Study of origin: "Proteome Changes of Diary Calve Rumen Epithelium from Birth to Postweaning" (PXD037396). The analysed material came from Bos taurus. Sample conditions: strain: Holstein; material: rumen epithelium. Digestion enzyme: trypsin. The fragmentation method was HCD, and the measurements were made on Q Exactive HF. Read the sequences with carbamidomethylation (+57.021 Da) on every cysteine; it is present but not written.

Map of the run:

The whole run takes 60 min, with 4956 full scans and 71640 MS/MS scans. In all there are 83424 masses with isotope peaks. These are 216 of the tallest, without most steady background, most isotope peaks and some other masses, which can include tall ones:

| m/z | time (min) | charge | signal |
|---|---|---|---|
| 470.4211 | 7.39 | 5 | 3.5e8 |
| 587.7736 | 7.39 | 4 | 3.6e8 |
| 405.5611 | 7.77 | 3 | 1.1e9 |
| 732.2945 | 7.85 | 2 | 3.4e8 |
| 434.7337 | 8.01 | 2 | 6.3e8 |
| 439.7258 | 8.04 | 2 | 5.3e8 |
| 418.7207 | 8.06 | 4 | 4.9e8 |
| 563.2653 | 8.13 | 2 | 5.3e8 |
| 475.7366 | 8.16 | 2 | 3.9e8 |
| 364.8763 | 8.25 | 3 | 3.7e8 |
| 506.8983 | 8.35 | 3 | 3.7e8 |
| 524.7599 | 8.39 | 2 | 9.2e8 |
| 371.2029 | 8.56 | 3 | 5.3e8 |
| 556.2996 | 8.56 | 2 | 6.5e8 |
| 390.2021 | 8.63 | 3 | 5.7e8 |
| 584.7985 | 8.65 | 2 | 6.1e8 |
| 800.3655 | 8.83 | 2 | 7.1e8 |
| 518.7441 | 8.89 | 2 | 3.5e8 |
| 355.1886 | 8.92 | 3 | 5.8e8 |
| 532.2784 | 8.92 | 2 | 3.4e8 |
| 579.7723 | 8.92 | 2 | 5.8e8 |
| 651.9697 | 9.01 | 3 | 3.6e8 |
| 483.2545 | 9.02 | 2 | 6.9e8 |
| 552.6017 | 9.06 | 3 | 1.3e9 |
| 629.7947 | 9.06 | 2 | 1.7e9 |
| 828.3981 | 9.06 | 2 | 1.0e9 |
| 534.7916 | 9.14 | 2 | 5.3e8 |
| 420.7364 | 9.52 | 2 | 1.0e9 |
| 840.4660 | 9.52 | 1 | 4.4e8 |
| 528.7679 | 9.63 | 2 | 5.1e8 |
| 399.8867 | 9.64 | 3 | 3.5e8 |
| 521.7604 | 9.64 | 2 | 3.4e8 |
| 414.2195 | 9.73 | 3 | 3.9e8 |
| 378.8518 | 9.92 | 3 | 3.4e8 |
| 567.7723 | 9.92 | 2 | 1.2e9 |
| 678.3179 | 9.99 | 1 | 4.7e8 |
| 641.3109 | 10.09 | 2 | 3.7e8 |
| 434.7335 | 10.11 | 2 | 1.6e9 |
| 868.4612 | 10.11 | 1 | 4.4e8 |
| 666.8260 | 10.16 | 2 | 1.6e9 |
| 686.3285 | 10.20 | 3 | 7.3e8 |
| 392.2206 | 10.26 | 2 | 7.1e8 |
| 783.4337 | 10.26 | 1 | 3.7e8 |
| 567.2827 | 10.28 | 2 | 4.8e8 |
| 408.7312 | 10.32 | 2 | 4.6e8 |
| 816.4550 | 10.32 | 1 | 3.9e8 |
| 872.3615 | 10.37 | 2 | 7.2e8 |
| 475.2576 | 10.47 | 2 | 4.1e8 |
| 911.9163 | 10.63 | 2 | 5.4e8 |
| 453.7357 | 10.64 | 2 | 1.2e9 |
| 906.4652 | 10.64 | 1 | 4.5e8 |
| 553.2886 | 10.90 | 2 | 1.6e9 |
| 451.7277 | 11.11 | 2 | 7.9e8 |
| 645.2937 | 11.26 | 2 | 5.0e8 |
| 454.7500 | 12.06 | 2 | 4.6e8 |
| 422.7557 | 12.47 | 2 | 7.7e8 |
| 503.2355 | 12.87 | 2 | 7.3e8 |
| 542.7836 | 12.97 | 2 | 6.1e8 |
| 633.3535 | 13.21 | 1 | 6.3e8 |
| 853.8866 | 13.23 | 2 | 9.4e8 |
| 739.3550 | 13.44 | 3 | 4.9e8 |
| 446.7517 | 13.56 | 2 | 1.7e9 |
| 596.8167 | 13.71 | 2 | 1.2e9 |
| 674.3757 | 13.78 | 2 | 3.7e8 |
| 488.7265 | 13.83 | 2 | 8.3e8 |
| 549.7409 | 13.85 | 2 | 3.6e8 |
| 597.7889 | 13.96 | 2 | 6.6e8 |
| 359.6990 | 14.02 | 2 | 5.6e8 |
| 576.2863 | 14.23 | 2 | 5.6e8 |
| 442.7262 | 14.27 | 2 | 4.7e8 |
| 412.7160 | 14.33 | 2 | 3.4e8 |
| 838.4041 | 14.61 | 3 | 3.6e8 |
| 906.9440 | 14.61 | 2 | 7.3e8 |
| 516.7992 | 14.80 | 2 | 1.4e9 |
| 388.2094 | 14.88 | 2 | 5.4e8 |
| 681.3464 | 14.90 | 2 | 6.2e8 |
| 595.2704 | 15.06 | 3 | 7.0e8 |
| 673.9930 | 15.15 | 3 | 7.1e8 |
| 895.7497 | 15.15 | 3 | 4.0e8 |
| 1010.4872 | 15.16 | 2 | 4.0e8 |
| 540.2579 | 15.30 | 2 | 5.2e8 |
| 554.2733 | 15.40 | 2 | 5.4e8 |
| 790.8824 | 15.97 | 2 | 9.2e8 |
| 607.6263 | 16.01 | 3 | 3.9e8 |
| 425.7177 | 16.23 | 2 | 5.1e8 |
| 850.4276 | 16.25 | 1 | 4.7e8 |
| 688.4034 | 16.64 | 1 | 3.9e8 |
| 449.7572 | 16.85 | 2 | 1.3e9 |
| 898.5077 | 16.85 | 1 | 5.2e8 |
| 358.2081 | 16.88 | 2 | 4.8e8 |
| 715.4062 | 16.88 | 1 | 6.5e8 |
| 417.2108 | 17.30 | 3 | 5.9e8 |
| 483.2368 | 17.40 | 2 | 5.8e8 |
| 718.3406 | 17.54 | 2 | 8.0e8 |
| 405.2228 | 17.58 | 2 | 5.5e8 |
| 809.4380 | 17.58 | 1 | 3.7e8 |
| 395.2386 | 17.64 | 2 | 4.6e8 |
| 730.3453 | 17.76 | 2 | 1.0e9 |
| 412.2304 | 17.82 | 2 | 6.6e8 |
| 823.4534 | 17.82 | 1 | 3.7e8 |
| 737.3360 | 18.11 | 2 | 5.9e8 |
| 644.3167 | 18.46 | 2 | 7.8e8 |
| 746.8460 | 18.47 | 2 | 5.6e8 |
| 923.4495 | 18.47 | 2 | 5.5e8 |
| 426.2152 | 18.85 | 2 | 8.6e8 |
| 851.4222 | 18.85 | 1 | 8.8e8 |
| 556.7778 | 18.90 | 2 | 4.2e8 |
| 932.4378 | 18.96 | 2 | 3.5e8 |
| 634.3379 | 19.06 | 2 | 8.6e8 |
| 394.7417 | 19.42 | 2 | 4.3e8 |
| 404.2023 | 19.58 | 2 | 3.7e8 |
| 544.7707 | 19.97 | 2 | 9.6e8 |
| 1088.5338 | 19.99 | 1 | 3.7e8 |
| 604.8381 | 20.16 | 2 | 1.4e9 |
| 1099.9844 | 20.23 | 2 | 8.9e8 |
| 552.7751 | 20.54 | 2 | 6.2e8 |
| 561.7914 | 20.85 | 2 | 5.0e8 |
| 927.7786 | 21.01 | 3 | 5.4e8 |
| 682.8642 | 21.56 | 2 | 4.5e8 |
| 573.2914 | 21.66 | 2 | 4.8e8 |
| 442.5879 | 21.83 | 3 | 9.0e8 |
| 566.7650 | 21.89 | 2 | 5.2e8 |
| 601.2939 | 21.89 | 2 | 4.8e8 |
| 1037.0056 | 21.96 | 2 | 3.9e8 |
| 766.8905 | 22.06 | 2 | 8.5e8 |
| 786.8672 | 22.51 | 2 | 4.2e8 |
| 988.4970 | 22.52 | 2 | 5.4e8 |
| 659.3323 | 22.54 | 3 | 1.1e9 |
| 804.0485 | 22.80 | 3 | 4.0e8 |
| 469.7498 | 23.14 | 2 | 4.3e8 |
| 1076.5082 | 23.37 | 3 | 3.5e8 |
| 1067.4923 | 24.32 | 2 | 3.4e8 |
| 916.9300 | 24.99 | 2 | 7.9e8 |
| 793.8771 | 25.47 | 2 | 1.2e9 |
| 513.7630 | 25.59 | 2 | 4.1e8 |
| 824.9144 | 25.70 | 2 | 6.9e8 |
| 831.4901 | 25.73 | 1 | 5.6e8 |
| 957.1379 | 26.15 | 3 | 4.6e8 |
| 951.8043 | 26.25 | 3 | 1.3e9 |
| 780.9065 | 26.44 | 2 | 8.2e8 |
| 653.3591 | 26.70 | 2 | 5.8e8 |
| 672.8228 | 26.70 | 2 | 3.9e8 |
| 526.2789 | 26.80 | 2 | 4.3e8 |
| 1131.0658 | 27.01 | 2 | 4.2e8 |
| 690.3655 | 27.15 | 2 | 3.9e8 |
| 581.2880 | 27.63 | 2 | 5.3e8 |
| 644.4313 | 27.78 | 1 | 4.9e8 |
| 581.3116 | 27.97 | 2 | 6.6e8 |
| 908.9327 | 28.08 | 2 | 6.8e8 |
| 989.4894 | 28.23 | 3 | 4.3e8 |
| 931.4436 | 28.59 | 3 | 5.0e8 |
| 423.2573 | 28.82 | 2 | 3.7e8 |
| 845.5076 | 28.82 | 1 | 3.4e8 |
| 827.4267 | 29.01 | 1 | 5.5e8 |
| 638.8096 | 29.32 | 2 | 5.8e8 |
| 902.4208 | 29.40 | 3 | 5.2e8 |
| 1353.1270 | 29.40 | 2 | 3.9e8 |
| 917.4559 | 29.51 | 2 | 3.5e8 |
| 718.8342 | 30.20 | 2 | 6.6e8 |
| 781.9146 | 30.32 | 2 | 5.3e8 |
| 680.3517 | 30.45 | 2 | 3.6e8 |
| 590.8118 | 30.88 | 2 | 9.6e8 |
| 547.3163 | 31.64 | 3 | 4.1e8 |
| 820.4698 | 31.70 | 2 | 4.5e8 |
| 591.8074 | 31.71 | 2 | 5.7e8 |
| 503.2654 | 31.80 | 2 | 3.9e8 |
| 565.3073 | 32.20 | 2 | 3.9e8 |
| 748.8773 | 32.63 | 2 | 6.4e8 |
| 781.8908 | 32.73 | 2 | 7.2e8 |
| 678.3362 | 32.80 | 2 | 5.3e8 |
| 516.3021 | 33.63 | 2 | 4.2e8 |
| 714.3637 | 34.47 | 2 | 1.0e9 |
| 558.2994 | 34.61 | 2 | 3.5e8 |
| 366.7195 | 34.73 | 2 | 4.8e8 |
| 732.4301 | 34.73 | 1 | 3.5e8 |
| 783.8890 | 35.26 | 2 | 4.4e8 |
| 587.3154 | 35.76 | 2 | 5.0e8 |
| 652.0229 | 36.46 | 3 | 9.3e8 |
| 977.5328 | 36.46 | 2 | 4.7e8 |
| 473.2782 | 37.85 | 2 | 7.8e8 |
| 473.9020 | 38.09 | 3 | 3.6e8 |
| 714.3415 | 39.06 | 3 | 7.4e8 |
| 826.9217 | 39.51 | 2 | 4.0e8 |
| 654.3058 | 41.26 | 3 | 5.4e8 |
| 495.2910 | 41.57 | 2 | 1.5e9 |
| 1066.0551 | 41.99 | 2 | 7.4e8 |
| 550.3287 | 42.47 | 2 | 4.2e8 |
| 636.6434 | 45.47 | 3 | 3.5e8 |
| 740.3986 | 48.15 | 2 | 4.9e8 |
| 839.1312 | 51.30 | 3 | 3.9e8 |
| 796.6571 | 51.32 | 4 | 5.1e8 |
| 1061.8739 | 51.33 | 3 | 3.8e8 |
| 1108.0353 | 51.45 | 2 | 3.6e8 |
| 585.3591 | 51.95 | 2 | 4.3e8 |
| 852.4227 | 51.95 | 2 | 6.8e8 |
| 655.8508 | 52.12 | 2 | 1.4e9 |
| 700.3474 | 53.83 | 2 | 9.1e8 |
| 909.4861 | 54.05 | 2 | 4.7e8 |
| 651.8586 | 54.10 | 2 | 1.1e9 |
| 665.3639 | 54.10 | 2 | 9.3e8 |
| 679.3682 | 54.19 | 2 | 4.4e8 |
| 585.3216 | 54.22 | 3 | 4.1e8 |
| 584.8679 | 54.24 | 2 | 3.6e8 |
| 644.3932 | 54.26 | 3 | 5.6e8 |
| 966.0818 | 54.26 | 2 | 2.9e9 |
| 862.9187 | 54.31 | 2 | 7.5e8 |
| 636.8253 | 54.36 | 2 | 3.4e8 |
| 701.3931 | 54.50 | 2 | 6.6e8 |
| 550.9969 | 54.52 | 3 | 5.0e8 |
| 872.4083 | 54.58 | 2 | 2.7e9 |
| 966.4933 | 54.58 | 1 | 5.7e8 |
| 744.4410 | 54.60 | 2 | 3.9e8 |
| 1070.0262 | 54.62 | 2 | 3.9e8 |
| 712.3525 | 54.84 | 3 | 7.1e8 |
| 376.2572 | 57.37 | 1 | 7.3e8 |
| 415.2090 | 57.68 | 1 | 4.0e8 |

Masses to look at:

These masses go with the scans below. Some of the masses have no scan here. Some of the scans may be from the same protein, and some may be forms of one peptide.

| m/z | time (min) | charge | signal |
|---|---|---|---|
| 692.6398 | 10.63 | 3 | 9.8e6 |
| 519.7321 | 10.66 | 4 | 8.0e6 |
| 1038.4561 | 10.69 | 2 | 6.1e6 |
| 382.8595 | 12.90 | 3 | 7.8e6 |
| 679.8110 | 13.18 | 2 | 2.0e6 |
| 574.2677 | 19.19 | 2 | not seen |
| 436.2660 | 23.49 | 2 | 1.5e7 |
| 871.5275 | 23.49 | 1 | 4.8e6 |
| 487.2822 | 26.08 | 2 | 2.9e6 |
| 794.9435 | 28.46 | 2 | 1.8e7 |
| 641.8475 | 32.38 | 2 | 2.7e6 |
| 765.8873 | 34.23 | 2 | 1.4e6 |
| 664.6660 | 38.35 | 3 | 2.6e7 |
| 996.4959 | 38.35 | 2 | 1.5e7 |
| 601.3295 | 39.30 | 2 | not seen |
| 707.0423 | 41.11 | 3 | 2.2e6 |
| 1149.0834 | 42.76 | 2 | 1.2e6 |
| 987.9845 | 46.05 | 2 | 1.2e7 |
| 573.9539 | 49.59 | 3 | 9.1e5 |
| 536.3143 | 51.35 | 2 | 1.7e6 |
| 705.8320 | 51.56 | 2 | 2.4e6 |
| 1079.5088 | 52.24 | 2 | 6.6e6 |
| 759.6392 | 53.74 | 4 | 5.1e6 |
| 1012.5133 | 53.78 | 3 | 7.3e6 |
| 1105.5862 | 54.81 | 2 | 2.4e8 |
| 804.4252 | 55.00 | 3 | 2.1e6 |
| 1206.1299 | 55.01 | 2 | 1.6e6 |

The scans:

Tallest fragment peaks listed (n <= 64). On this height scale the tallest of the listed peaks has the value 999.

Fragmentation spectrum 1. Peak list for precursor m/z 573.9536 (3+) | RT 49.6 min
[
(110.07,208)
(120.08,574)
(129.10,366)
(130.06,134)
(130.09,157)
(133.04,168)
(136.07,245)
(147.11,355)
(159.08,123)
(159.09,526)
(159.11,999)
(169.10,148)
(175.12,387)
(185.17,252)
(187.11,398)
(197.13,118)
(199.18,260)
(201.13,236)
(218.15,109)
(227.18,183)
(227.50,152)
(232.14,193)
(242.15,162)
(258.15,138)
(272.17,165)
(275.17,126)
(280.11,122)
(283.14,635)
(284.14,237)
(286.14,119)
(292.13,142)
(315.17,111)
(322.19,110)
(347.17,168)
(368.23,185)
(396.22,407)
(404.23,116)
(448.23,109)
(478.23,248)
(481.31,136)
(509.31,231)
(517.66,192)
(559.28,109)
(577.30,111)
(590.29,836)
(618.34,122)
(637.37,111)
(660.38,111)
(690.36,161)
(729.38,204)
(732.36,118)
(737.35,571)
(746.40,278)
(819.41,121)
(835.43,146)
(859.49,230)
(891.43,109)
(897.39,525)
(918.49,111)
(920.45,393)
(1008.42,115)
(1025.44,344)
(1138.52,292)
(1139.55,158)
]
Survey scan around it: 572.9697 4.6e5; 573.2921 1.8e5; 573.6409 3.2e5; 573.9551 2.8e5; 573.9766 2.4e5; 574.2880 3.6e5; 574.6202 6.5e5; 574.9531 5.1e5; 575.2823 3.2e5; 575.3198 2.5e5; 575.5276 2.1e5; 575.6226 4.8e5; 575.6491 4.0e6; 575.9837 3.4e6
Suggested sequence: SVPANLLQCFGEQTR (0.99)
From: Aminoacyl tRNA synthase complex-interacting multifunctional protein 2 (AIMP2, Q0II26)
Peak identities: 175.12 (y1) | 404.23 (y3) | 590.29 (y5) | 737.35 (y6) | 897.39 (y7) | 1025.44 (y8) | 1138.52 (y9) | 187.11 (b2) | 1008.42 (y8-NH3) | 169.10 (b2-H2O) | 159.11 (a2) | 283.14 (int. PAN) | 396.22 (int. PANL) | 509.31 (int. PANLL) | 120.08 (immonium F) | 133.04 (immonium C(cam))

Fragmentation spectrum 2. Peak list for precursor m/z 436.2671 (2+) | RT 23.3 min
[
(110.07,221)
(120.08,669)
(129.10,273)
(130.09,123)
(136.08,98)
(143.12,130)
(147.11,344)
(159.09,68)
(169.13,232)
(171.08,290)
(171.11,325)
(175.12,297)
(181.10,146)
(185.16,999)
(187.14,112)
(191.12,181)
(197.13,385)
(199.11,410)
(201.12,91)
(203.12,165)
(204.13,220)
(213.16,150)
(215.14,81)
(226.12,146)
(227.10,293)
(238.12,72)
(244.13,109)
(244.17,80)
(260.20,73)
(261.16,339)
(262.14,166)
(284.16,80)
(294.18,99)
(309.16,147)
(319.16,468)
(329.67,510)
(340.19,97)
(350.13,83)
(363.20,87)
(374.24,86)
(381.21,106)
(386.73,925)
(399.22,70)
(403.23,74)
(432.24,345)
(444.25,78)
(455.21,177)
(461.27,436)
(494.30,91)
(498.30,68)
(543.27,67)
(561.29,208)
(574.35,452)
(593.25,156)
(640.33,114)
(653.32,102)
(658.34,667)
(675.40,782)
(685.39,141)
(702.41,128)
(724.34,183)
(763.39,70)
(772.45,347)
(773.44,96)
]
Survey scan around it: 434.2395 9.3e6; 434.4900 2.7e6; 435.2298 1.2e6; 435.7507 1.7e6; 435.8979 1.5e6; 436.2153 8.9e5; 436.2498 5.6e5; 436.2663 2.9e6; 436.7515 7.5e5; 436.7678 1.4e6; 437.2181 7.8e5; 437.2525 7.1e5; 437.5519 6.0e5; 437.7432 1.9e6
Suggested sequence: VPTISINK (0.99)
From: Adenylyl cyclase-associated protein 1 (CAP1, Q3SYV4)
Peak identities: 147.11 (y1) | 261.16 (y2) | 374.24 (y3) | 461.27 (y4) | 574.35 (y5) | 675.40 (y6) | 772.45 (y7) | 386.73 (y7^2+) | 197.13 (b2) | 129.10 (y1-H2O) | 130.09 (y1-NH3) | 244.13 (y2-NH3) | 169.13 (a2) | 399.22 (int. PTIS)

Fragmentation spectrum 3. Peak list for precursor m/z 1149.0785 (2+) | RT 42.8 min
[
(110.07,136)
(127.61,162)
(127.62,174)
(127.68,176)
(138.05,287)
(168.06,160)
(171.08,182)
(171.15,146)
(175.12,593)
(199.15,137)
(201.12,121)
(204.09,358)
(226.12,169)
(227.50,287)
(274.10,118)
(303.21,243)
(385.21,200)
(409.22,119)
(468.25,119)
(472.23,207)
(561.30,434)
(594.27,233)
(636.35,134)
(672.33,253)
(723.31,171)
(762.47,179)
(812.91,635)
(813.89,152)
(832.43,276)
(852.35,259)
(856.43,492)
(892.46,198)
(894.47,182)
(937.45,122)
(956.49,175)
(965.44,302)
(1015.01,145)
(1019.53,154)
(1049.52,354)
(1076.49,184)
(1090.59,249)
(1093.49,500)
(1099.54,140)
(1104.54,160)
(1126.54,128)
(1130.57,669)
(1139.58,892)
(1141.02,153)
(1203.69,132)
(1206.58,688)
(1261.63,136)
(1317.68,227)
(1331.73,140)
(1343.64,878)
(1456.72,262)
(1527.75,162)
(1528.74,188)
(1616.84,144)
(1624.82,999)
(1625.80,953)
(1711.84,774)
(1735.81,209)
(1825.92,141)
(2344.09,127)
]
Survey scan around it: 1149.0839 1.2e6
Suggested sequence: VVGESISPALHLQLEETTGCR picked at isotope +1 (0.99)
From: Serine palmitoyltransferase 1 (SPTLC1, Q3MHG1)
Peak identities: 175.12 (y1) | 594.27 (y5) | 723.31 (y6) | 852.35 (y7) | 965.44 (y8) | 1093.49 (y9) | 1206.58 (y10) | 1343.64 (y11) | 672.33 (y11^2+) | 1456.72 (y12) | 1527.75 (y13) | 1624.82 (y14) | 812.91 (y14^2+) | 1711.84 (y15) | 856.43 (y15^2+) | 956.49 (y17^2+) | 1049.52 (y19^2+) | 199.15 (b2) | 385.21 (b4) | 472.23 (b5) | 1090.59 (b11) | 1203.69 (b12) | 1331.73 (b13) | 171.15 (a2) | 1139.58 (prec-H2O^2+) | 201.12 (int. SI) | 274.10 (int. GES) | 110.07 (immonium H)

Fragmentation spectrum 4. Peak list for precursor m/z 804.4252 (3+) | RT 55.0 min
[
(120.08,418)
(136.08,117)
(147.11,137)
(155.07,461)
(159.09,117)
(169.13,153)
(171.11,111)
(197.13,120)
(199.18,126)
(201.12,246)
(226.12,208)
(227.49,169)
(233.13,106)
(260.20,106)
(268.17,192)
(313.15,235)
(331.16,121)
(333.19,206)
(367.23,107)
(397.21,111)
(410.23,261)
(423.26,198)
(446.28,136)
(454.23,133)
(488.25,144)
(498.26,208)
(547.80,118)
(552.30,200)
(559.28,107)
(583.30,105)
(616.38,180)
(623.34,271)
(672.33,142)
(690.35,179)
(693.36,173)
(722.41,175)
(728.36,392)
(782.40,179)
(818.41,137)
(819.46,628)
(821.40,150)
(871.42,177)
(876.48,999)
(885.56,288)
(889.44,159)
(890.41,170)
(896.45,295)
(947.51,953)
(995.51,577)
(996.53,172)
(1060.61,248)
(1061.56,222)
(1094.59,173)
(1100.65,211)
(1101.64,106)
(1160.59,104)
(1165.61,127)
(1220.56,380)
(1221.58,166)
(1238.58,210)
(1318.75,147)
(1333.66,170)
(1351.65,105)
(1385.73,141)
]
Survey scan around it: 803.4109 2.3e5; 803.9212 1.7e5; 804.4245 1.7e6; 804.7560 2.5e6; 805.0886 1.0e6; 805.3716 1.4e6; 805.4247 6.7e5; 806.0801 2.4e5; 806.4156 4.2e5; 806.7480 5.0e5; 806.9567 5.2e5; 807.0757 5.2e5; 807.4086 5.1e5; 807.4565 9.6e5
Suggested sequence: AGTTPYVQAFDSLLAGPVAEYLK (0.99)
From: Adenylyl cyclase-associated protein 1 (CAP1, Q3SYV4)
Peak identities: 147.11 (y1) | 260.20 (y2) | 423.26 (y3) | 552.30 (y4) | 623.34 (y5) | 722.41 (y6) | 819.46 (y7) | 410.23 (y7^2+) | 876.48 (y8) | 947.51 (y9) | 1060.61 (y10) | 331.16 (b4) | 690.35 (b7) | 818.41 (b8) | 889.44 (b9) | 1238.58 (b12) | 1351.65 (b13) | 313.15 (b4-H2O) | 672.33 (b7-H2O) | 871.42 (b9-H2O) | 1220.56 (b12-H2O) | 1333.66 (b13-H2O) | 169.13 (int. PV-CO) | 171.11 (int. VA) | 197.13 (int. PV) | 201.12 (int. SL) | 226.12 (int. AGP) | 268.17 (int. PVA) | 397.21 (int. PVAE) | 488.25 (int. PYVQ) | 559.28 (int. PYVQA) | 120.08 (immonium F) | 136.08 (immonium Y)

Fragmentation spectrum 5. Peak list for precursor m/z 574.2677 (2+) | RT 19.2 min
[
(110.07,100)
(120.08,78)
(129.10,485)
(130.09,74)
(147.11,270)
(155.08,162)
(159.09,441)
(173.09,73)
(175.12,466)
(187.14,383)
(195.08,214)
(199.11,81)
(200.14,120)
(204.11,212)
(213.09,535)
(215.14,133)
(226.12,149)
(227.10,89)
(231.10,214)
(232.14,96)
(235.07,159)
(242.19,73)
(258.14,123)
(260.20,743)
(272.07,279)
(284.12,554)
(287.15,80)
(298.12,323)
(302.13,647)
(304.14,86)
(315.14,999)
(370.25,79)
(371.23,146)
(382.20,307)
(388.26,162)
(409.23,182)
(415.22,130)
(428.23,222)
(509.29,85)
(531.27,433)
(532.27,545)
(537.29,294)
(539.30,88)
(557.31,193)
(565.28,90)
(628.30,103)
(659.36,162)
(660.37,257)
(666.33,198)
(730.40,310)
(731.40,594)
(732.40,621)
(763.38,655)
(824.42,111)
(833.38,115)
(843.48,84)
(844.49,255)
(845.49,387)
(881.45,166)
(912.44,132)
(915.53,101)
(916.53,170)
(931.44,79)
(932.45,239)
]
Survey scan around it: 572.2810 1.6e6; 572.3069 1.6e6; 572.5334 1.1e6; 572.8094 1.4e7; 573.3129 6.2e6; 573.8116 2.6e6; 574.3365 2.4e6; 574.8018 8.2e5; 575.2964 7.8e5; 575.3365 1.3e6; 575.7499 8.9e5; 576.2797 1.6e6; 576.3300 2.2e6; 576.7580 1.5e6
Suggested sequence: [Gln->pyro-Glu]-QCLPEGAPHR (0.99)
From: Nidogen-2 (NID2, A7E306)
Peak identities: 175.12 (y1) | 409.23 (y3) | 537.29 (y5) | 666.33 (y6) | 763.38 (y7) | 382.20 (y7^2+) | 272.07 (b2) | 110.07 (immonium H)

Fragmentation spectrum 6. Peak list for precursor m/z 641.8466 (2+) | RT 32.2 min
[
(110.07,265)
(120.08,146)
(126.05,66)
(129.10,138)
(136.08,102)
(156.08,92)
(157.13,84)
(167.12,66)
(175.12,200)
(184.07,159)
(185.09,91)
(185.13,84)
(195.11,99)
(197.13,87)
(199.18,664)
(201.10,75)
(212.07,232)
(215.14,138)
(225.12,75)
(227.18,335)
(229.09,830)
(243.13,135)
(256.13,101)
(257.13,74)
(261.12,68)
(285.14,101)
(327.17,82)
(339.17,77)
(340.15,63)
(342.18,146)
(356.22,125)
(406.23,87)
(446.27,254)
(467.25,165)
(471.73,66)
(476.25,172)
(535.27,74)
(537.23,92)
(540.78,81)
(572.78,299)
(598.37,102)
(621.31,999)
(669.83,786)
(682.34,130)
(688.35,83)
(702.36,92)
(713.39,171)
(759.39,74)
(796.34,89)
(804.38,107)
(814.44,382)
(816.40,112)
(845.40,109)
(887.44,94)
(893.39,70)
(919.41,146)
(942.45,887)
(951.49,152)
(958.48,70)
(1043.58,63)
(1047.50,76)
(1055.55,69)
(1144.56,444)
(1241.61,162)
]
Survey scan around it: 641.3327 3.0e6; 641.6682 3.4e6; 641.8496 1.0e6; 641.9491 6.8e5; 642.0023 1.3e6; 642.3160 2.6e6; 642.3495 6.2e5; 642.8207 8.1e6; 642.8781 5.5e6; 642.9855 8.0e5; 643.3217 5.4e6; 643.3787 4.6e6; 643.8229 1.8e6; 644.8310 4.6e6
Suggested sequence: ALFHTDLVNPR (0.99)
From: Nidogen-2 (NID2, A7E306)
Peak identities: 175.12 (y1) | 598.37 (y5) | 713.39 (y6) | 814.44 (y7) | 951.49 (y8) | 476.25 (y8^2+) | 185.13 (b2) | 467.25 (y8-H2O^2+) | 540.78 (y9-H2O^2+) | 167.12 (b2-H2O) | 157.13 (a2) | 110.07 (immonium H) | 120.08 (immonium F)
Likely also present: NNIPYFETSAK [z=2] - 229.09 (b2) | 342.18 (b3) | 406.23 (y4) | 535.27 (y5) | 682.34 (y6) | 845.40 (y7) | 942.45 (y8)

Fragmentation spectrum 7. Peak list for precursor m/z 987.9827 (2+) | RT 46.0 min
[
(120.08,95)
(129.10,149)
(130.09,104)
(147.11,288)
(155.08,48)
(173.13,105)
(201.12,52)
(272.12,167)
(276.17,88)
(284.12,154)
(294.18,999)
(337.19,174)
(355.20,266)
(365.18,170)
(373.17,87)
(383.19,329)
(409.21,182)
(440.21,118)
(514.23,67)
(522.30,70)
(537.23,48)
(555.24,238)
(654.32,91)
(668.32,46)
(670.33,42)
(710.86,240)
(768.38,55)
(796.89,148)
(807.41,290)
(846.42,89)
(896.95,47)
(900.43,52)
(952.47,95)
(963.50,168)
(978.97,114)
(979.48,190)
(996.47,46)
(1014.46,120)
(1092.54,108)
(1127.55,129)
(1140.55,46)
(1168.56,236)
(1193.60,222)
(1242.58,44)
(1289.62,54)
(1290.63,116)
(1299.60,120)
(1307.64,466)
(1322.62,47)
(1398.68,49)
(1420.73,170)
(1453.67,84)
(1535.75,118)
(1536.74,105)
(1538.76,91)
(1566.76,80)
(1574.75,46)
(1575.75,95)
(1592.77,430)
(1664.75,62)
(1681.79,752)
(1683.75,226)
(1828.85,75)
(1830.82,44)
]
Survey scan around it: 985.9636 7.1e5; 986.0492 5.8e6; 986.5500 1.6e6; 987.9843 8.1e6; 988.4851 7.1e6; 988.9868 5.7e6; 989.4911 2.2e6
Suggested sequence: [Gln->pyro-Glu]-QATVGDINTERPGMLDFK (0.99)
From: Acyl-CoA-binding protein (DBI, P07107)
Peak identities: 147.11 (y1) | 294.18 (y2) | 409.21 (y3) | 807.41 (y7) | 963.50 (y8) | 1092.54 (y9) | 1193.60 (y10) | 1307.64 (y11) | 654.32 (y11^2+) | 1420.73 (y12) | 710.86 (y12^2+) | 1535.75 (y13) | 768.38 (y13^2+) | 1592.77 (y14) | 796.89 (y14^2+) | 846.42 (y15^2+) | 896.95 (y16^2+) | 284.12 (b3) | 383.19 (b4) | 440.21 (b5) | 555.24 (b6) | 668.32 (b7) | 1168.56 (b11) | 1453.67 (b14) | 1566.76 (b15) | 1681.79 (b16) | 1828.85 (b17) | 129.10 (y1-H2O) | 130.09 (y1-NH3) | 276.17 (y2-H2O) | 1289.62 (y11-H2O) | 1290.63 (y11-NH3) | 1574.75 (y14-H2O) | 1575.75 (y14-NH3) | 365.18 (b4-H2O) | 537.23 (b6-H2O) | 1664.75 (b16-NH3) | 155.08 (a2) | 355.20 (a4) | 1538.76 (a15) | 978.97 (prec-H2O^2+) | 979.48 (prec-NH3^2+) | 173.13 (int. TV-CO) | 201.12 (int. TV) | 272.12 (int. VGD) | 373.17 (int. TVGD) | 514.23 (int. PGMLD) | 120.08 (immonium F)

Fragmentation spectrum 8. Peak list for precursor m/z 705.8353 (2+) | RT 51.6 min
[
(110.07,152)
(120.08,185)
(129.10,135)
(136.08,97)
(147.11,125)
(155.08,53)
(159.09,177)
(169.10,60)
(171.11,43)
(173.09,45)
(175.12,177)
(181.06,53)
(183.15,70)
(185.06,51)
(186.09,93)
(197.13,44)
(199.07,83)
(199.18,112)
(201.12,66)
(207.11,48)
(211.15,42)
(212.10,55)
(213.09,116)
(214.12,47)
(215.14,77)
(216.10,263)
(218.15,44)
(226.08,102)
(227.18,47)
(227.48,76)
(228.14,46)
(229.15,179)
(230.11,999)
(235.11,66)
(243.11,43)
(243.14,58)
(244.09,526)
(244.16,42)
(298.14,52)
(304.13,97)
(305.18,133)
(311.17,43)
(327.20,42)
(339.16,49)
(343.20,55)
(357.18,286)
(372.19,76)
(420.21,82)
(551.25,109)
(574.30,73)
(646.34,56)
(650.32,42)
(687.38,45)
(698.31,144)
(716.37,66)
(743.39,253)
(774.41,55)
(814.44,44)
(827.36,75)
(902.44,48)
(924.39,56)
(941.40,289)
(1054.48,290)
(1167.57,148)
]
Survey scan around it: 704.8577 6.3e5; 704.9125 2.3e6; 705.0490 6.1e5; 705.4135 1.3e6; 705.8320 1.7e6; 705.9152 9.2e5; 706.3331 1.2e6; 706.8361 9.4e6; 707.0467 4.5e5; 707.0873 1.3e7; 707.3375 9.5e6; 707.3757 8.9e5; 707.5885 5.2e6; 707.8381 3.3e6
Suggested sequence: NELLNEFMDSAK (0.99)
From: Small ribosomal subunit protein mS39 (PTCD3, Q2KI62)
Peak identities: 147.11 (y1) | 218.15 (y2) | 305.18 (y3) | 420.21 (y4) | 551.25 (y5) | 698.31 (y6) | 827.36 (y7) | 941.40 (y8) | 1054.48 (y9) | 1167.57 (y10) | 244.09 (b2) | 357.18 (b3) | 129.10 (y1-H2O) | 201.12 (y2-NH3) | 924.39 (y8-NH3) | 226.08 (b2-H2O) | 339.16 (b3-H2O) | 216.10 (a2) | 199.18 (int. LL-CO) | 215.14 (int. EL-CO) | 227.18 (int. LL) | 228.14 (int. LN) | 243.14 (int. EL) | 120.08 (immonium F)

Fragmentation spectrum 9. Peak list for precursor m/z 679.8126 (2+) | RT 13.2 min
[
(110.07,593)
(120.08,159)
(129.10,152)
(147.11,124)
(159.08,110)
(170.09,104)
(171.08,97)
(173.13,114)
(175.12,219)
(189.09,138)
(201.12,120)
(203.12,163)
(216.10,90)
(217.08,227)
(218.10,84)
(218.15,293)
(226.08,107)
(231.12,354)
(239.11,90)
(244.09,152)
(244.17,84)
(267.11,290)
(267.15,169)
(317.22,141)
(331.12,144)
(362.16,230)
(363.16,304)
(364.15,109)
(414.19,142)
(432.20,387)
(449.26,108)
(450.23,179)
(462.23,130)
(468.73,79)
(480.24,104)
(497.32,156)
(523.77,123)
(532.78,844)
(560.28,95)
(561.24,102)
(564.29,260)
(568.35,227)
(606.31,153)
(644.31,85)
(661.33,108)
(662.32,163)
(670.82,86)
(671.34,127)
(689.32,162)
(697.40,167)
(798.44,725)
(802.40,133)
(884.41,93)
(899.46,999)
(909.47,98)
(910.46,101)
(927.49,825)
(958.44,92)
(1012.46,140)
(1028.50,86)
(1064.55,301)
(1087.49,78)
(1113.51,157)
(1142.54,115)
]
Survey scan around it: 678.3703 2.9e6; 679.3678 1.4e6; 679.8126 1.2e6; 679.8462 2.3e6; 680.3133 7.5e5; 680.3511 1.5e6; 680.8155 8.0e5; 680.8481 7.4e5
Suggested sequence: SENEPIENEAAR (0.90)
Peak identities: 175.12 (y1) | 560.28 (y5) | 689.32 (y6) | 802.40 (y7) | 899.46 (y8) | 450.23 (y8^2+) | 1028.50 (y9) | 1142.54 (y10) | 217.08 (b2) | 331.12 (b3) | 189.09 (a2)

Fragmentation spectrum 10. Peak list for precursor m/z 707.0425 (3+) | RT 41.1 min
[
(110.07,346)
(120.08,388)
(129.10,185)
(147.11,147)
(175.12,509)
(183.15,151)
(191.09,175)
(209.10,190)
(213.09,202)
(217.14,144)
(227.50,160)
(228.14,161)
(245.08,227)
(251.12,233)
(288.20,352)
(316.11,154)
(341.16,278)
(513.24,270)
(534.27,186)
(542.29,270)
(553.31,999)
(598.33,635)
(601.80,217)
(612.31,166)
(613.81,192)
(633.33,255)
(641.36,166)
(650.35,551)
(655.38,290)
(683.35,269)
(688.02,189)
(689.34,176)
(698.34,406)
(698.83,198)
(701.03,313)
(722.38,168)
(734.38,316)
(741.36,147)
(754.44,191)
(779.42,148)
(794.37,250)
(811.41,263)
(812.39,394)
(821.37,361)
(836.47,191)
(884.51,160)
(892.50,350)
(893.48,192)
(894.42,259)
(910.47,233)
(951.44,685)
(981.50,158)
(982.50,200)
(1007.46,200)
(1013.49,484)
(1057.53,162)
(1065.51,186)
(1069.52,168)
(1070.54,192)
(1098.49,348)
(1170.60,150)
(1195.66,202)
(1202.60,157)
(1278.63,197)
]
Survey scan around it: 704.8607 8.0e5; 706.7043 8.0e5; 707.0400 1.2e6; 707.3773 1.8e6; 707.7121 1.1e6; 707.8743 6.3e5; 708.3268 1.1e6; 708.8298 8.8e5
Suggested sequence: ITQQAIVAQNAAVQAVTAHAN (0.99)
From: MICOS complex subunit MIC60 (IMMT, F1MXX0)
Peak identities: 341.16 (y3) | 513.24 (y5) | 612.31 (y6) | 683.35 (y7) | 811.41 (y8) | 910.47 (y9) | 981.50 (y10) | 542.29 (b5) | 655.38 (b6) | 754.44 (b7) | 794.37 (y8-NH3) | 701.03 (prec-H2O^3+) | 110.07 (immonium H)

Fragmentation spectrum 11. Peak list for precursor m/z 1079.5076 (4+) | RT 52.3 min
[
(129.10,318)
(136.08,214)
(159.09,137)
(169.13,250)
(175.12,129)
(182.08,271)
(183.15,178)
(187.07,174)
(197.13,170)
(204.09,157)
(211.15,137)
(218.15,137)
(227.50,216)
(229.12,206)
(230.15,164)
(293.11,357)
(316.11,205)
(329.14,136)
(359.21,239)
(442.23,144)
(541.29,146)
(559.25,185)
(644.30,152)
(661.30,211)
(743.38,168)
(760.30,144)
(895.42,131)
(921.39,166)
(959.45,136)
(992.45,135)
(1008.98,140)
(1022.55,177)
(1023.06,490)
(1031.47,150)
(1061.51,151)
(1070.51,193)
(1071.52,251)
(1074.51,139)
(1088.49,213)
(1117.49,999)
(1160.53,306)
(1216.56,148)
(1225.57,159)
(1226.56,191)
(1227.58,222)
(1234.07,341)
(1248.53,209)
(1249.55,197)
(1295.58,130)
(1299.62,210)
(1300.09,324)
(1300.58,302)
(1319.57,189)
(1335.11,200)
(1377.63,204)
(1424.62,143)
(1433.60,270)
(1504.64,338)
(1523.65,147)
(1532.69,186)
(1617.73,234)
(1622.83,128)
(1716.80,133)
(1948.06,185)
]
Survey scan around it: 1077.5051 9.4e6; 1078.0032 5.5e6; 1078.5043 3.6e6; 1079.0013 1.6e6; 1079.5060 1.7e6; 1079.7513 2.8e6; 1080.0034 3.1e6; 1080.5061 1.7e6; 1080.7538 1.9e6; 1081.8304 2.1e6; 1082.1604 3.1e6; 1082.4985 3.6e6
Suggested sequence: ITKPVVCWCIGTCAAMFSSEVQFGHAGACANQASETAVAK (0.60)
From: ATP-citrate synthase (ACLY, Q32PF2), if the peptide is right
Peak identities: 218.15 (y2) | 895.42 (y18^2+) | 959.45 (y19^2+) | 1008.98 (y20^2+) | 1160.53 (y23^2+) | 1234.07 (y24^2+) | 1335.11 (y26^2+) | 129.10 (y1-H2O) | 197.13 (b2-H2O) | 159.09 (immonium W)
Likely also present: DVGGIVLANACGPCIGQWDR [z=2] - 175.12 (y1) | 329.14 (b4) | 661.30 (y5) | 1031.47 (y8) | 1088.49 (y9) | 1433.60 (y12) | 1504.64 (y13) | 1617.73 (y14) | 1716.80 (y15)

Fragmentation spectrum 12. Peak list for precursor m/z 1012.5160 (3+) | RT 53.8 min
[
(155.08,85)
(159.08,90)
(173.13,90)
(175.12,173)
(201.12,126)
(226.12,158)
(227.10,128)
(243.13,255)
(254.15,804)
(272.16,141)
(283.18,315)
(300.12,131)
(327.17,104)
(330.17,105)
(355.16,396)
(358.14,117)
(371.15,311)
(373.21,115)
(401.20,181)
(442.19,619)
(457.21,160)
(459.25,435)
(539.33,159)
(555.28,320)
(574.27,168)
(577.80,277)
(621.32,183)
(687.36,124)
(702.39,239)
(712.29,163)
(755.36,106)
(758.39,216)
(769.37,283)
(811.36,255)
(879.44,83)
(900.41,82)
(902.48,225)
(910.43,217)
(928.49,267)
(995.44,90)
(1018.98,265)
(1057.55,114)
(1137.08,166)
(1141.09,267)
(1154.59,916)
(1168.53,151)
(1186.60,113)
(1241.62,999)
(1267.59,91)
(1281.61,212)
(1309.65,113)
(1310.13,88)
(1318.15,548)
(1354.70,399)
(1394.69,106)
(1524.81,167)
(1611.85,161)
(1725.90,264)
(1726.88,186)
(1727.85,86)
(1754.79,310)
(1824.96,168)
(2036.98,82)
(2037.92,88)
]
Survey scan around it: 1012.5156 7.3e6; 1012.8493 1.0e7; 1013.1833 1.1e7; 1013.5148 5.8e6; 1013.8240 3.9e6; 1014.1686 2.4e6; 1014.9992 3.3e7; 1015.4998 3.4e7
Suggested sequence: ASLEPGAEPEMVVNSGLISPEGLAIDHFR (0.90)
From: Nidogen-2 (NID2, A7E306)
Peak identities: 175.12 (y1) | 459.25 (y3) | 574.27 (y4) | 687.36 (y5) | 758.39 (y6) | 928.49 (y8) | 1057.55 (y9) | 1154.59 (y10) | 577.80 (y10^2+) | 1241.62 (y11) | 621.32 (y11^2+) | 1354.70 (y12) | 1524.81 (y14) | 1611.85 (y15) | 1725.90 (y16) | 1824.96 (y17) | 1141.09 (y21^2+) | 1318.15 (y25^2+) | 159.08 (b2) | 272.16 (b3) | 401.20 (b4) | 555.28 (b6) | 755.36 (b8) | 1309.65 (y25-NH3^2+) | 254.15 (b3-H2O) | 373.21 (a4) | 155.08 (int. PG) | 173.13 (int. SL-CO) | 201.12 (int. SL) | 226.12 (int. PGA) | 227.10 (int. EP) | 243.13 (int. LE) | 330.17 (int. SLE) | 355.16 (int. EPGA) | 358.14 (int. PEM) | 371.15 (int. SPEG) | 457.21 (int. PEMV)

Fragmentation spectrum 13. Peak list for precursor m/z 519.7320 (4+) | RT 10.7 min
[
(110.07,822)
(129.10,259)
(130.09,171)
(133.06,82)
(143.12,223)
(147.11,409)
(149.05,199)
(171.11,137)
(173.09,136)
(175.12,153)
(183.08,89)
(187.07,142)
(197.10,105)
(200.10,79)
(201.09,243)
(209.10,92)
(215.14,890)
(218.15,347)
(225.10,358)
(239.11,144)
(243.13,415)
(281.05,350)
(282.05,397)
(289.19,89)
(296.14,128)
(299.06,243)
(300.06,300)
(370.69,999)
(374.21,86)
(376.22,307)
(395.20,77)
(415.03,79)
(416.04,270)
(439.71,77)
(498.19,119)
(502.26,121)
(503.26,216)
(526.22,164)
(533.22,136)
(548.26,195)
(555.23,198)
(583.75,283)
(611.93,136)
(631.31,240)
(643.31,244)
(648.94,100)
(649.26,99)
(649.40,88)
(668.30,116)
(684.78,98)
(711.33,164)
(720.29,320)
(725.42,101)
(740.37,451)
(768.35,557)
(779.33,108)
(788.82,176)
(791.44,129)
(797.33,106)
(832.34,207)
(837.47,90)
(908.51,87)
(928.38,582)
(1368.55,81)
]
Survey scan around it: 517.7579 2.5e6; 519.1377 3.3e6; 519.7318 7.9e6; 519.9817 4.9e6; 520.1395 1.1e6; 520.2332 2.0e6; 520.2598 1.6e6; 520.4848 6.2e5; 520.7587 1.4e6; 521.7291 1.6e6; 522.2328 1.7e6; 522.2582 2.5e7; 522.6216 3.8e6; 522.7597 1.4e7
Suggested sequence: LEAVSHASDTHCGYGDSAAK (0.99)
From: Adenylyl cyclase-associated protein 1 (CAP1, Q3SYV4)
Peak identities: 147.11 (y1) | 218.15 (y2) | 289.19 (y3) | 376.22 (y4) | 548.26 (y6) | 711.33 (y7) | 768.35 (y8) | 928.38 (y9) | 533.22 (y10^2+) | 583.75 (y11^2+) | 1368.55 (y13) | 684.78 (y13^2+) | 720.29 (y14^2+) | 788.82 (y15^2+) | 526.22 (y15^3+) | 832.34 (y16^2+) | 555.23 (y16^3+) | 611.93 (y18^3+) | 243.13 (b2) | 129.10 (y1-H2O) | 130.09 (y1-NH3) | 215.14 (a2) | 143.12 (int. AV-CO) | 171.11 (int. AV) | 173.09 (int. EA-CO) | 183.08 (int. EA-H2O) | 197.10 (int. SH-CO) | 201.09 (int. EA) | 209.10 (int. HA) | 225.10 (int. SH) | 239.11 (int. TH) | 296.14 (int. SHA) | 395.20 (int. AVSH) | 110.07 (immonium H)

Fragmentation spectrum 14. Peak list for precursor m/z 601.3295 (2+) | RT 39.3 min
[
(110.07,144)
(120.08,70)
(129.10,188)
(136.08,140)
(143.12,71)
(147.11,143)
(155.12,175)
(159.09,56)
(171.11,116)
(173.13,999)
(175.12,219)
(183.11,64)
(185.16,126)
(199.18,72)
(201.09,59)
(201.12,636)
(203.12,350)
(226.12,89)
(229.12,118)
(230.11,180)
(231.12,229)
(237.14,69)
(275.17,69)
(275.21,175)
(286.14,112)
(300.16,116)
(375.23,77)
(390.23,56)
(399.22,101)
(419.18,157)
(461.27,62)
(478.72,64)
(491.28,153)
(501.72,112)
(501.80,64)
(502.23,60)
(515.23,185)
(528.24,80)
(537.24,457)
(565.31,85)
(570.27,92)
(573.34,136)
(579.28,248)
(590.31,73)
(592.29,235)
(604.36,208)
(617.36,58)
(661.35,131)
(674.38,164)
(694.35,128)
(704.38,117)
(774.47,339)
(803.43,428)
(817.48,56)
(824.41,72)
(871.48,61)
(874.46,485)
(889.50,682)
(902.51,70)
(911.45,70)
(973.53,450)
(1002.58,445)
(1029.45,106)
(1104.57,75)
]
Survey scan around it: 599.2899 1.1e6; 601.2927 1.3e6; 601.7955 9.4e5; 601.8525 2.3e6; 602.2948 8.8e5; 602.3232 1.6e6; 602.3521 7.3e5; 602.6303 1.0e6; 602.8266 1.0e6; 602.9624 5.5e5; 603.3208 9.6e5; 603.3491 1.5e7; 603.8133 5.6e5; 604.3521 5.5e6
Suggested sequence: EVAVVMPTLSR (0.98)
From: Chromosome 23 C6orf132 homolog (C23H6orf132, A0A3Q1LLX1)
Peak identities: 175.12 (y1) | 375.23 (y3) | 573.34 (y5) | 704.38 (y6) | 902.51 (y8) | 229.12 (b2) | 300.16 (b3) | 399.22 (b4) | 201.12 (a2)
Likely also present: HVSIQEAESYAESVGAK [z=3] - 147.11 (y1) | 237.14 (b2) | 275.17 (y3) | 461.27 (y5) | 565.31 (b5) | 590.31 (y6) | 661.35 (y7) | 694.35 (b6) | 824.41 (y8) | 911.45 (y9)

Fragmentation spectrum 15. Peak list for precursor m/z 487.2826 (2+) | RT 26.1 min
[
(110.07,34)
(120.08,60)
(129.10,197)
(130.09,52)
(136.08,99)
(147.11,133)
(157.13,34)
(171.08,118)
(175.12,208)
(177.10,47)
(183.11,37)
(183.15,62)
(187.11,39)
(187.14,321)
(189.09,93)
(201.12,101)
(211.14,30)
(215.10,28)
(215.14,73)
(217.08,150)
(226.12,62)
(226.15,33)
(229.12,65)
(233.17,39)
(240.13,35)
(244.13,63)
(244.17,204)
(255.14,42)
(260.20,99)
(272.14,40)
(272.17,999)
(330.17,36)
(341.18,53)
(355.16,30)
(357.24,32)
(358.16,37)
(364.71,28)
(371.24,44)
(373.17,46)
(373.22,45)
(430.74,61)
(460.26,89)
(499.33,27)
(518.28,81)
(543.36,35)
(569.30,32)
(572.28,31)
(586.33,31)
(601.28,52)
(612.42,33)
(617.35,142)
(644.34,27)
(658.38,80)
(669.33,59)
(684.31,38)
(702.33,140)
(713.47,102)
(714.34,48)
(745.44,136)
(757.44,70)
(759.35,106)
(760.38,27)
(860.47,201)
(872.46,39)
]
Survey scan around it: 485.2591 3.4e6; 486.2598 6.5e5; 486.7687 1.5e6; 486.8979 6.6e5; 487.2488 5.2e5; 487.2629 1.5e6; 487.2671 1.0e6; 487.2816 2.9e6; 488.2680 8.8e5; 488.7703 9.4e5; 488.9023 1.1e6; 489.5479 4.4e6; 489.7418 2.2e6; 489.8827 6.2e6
Suggested sequence: IDKVEELK (0.99)
From: Acyl-CoA-binding protein (DBI, P07107)
Peak identities: 147.11 (y1) | 260.20 (y2) | 518.28 (y4) | 617.35 (y5) | 745.44 (y6) | 373.22 (y6^2+) | 860.47 (y7) | 430.74 (y7^2+) | 229.12 (b2) | 129.10 (y1-H2O) | 130.09 (y1-NH3) | 364.71 (y6-NH3^2+) | 201.12 (a2) | 358.16 (int. VEE)

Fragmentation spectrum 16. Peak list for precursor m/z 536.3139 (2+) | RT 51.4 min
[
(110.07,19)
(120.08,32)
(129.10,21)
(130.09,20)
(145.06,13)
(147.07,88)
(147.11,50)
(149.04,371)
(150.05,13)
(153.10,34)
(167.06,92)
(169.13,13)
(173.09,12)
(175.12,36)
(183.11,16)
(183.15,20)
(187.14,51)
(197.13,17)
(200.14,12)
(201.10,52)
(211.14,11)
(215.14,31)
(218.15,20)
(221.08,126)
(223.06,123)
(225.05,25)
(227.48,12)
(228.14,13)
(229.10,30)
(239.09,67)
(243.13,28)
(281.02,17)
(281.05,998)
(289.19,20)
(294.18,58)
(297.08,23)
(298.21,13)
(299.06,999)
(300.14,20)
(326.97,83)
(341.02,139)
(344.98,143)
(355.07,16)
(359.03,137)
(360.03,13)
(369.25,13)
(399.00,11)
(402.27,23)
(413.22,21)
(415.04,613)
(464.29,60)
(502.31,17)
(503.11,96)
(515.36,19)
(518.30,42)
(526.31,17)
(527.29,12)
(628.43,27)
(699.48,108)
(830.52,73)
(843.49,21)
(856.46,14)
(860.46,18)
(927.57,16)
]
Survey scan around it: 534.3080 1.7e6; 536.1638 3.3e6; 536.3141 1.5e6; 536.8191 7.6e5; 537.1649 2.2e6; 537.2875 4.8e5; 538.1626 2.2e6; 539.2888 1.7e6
Suggested sequence: GSPMALLLAAK (0.90)
From: Chromosome 23 C6orf132 homolog (C23H6orf132, A0A3Q1LLX1)
Peak identities: 147.11 (y1) | 218.15 (y2) | 289.19 (y3) | 402.27 (y4) | 515.36 (y5) | 628.43 (y6) | 699.48 (y7) | 830.52 (y8) | 927.57 (y9) | 464.29 (y9^2+) | 145.06 (b2) | 129.10 (y1-H2O) | 130.09 (y1-NH3) | 200.14 (y2-H2O)

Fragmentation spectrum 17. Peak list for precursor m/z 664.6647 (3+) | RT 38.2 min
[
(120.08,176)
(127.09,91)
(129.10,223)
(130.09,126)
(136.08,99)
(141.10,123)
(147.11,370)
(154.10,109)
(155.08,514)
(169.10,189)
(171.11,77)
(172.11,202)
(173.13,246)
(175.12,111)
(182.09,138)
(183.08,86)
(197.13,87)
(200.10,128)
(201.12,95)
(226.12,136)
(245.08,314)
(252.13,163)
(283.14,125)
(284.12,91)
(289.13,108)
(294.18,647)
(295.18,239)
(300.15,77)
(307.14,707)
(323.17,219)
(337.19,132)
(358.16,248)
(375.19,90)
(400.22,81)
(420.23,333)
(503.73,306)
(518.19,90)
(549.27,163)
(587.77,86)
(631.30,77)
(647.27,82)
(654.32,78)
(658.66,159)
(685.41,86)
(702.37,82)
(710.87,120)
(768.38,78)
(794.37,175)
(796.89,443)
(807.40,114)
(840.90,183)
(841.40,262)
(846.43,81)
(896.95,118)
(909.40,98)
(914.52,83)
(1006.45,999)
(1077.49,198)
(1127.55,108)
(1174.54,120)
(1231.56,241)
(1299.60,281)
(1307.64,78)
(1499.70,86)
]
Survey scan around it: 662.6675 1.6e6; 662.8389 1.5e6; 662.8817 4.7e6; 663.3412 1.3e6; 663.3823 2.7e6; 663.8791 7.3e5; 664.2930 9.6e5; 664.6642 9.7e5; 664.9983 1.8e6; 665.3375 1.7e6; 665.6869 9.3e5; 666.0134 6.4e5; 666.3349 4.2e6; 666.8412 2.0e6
Compared with scan 7, the neutral mass is about 17.02 Da heavier. The peaks in common include that scan's y7, y11, y11^2+, y12^2+, y13^2+, y14^2+, y15^2+ and y16^2+. Shifted by that mass: that scan's b4 to 400.22.
Suggested sequence: QATVGDINTERPGMLDFK (0.99)
From: Acyl-CoA-binding protein (DBI, P07107)
Peak identities: 147.11 (y1) | 294.18 (y2) | 807.40 (y7) | 1307.64 (y11) | 654.32 (y11^2+) | 710.87 (y12^2+) | 768.38 (y13^2+) | 796.89 (y14^2+) | 846.43 (y15^2+) | 896.95 (y16^2+) | 200.10 (b2) | 400.22 (b4) | 129.10 (y1-H2O) | 130.09 (y1-NH3) | 182.09 (b2-H2O) | 183.08 (b2-NH3) | 283.14 (b3-H2O) | 284.12 (b3-NH3) | 840.90 (b16-H2O^2+) | 841.40 (b16-NH3^2+) | 172.11 (a2) | 658.66 (prec-H2O^3+) | 120.08 (immonium F)

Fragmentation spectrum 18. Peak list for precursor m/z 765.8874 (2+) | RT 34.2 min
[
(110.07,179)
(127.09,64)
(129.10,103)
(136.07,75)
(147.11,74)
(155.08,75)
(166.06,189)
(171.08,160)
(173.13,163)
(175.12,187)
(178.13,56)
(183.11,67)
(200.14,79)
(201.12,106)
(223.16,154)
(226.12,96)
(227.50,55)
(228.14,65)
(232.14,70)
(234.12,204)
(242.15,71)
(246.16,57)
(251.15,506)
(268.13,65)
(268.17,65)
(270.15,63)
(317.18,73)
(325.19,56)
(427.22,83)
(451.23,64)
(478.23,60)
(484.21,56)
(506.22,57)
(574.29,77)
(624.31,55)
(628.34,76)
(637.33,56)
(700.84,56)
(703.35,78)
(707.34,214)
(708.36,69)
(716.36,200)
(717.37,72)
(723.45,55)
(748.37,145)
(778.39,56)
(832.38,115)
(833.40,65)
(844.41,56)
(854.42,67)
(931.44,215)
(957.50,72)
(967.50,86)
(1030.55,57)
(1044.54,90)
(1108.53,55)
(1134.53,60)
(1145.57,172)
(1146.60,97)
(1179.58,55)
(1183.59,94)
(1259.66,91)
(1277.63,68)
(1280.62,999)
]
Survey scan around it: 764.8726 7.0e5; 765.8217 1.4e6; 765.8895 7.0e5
Suggested sequence: LHPSELFPYGQSR (0.99)
From: Nidogen-2 (NID2, A7E306)
Peak identities: 175.12 (y1) | 707.34 (y6) | 854.42 (y7) | 967.50 (y8) | 1183.59 (y10) | 1280.62 (y11) | 251.15 (b2) | 700.84 (y12-NH3^2+) | 223.16 (a2) | 427.22 (int. PSEL) | 574.29 (int. PSELF) | 110.07 (immonium H) | 136.07 (immonium Y)

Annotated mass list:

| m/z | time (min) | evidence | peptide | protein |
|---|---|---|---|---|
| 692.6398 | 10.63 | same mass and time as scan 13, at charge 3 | LEAVSHASDTHCGYGDSAAK | CAP1 |
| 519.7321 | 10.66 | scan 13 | LEAVSHASDTHCGYGDSAAK | CAP1 |
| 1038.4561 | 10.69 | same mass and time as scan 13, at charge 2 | LEAVSHASDTHCGYGDSAAK | CAP1 |
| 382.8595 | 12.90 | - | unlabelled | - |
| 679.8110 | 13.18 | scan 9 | SENEPIENEAAR | - |
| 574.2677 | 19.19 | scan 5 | [Gln->pyro-Glu]-QCLPEGAPHR | NID2 |
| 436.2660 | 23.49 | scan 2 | VPTISINK | CAP1 |
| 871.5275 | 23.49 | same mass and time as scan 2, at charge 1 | VPTISINK | CAP1 |
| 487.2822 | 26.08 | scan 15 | IDKVEELK | DBI |
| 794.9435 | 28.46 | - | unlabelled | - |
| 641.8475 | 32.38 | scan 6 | ALFHTDLVNPR | NID2 |
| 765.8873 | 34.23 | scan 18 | LHPSELFPYGQSR | NID2 |
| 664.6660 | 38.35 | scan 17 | QATVGDINTERPGMLDFK | DBI |
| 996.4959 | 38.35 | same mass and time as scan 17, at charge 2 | QATVGDINTERPGMLDFK | DBI |
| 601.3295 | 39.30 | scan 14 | EVAVVMPTLSR | C23H6orf132 |
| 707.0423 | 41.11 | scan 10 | ITQQAIVAQNAAVQAVTAHAN | IMMT |
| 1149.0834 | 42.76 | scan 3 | VVGESISPALHLQLEETTGCR picked at isotope +1 | SPTLC1 |
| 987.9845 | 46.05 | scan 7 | [Gln->pyro-Glu]-QATVGDINTERPGMLDFK | DBI |
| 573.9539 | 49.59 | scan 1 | SVPANLLQCFGEQTR | AIMP2 |
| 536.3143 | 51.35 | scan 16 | GSPMALLLAAK | C23H6orf132 |
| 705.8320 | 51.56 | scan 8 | NELLNEFMDSAK | PTCD3 |
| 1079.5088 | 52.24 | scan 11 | ITKPVVCWCIGTCAAMFSSEVQFGHAGACANQASETAVAK (uncertain) | ACLY, if the peptide is right |
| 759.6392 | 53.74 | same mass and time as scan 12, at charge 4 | ASLEPGAEPEMVVNSGLISPEGLAIDHFR | NID2 |
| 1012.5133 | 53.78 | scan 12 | ASLEPGAEPEMVVNSGLISPEGLAIDHFR | NID2 |
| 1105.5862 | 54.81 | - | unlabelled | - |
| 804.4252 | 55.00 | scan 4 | AGTTPYVQAFDSLLAGPVAEYLK | CAP1 |
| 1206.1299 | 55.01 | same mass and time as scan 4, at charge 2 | AGTTPYVQAFDSLLAGPVAEYLK | CAP1 |

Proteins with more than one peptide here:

- Scans 2, 4 and 13: 3 peptides of Adenylyl cyclase-associated protein 1 (CAP1, Q3SYV4). These scans cover residues 18-60 and 402-409 of its 472 residues.
- Scans 5, 6, 12 and 18: 4 peptides of Nidogen-2 (NID2, A7E306). These scans cover residues 31-43, 531-540, 1100-1128 and 1153-1163 of its 1305 residues.
- Scans 7, 15 and 17: 2 peptides of Acyl-CoA-binding protein (DBI, P07107). These scans cover residues 34-51 and 75-82 of its 87 residues.
- Scans 14 and 16: 2 peptides of Chromosome 23 C6orf132 homolog (C23H6orf132, A0A3Q1LLX1). These scans cover residues 875-885 and 930-940 of its 1288 residues.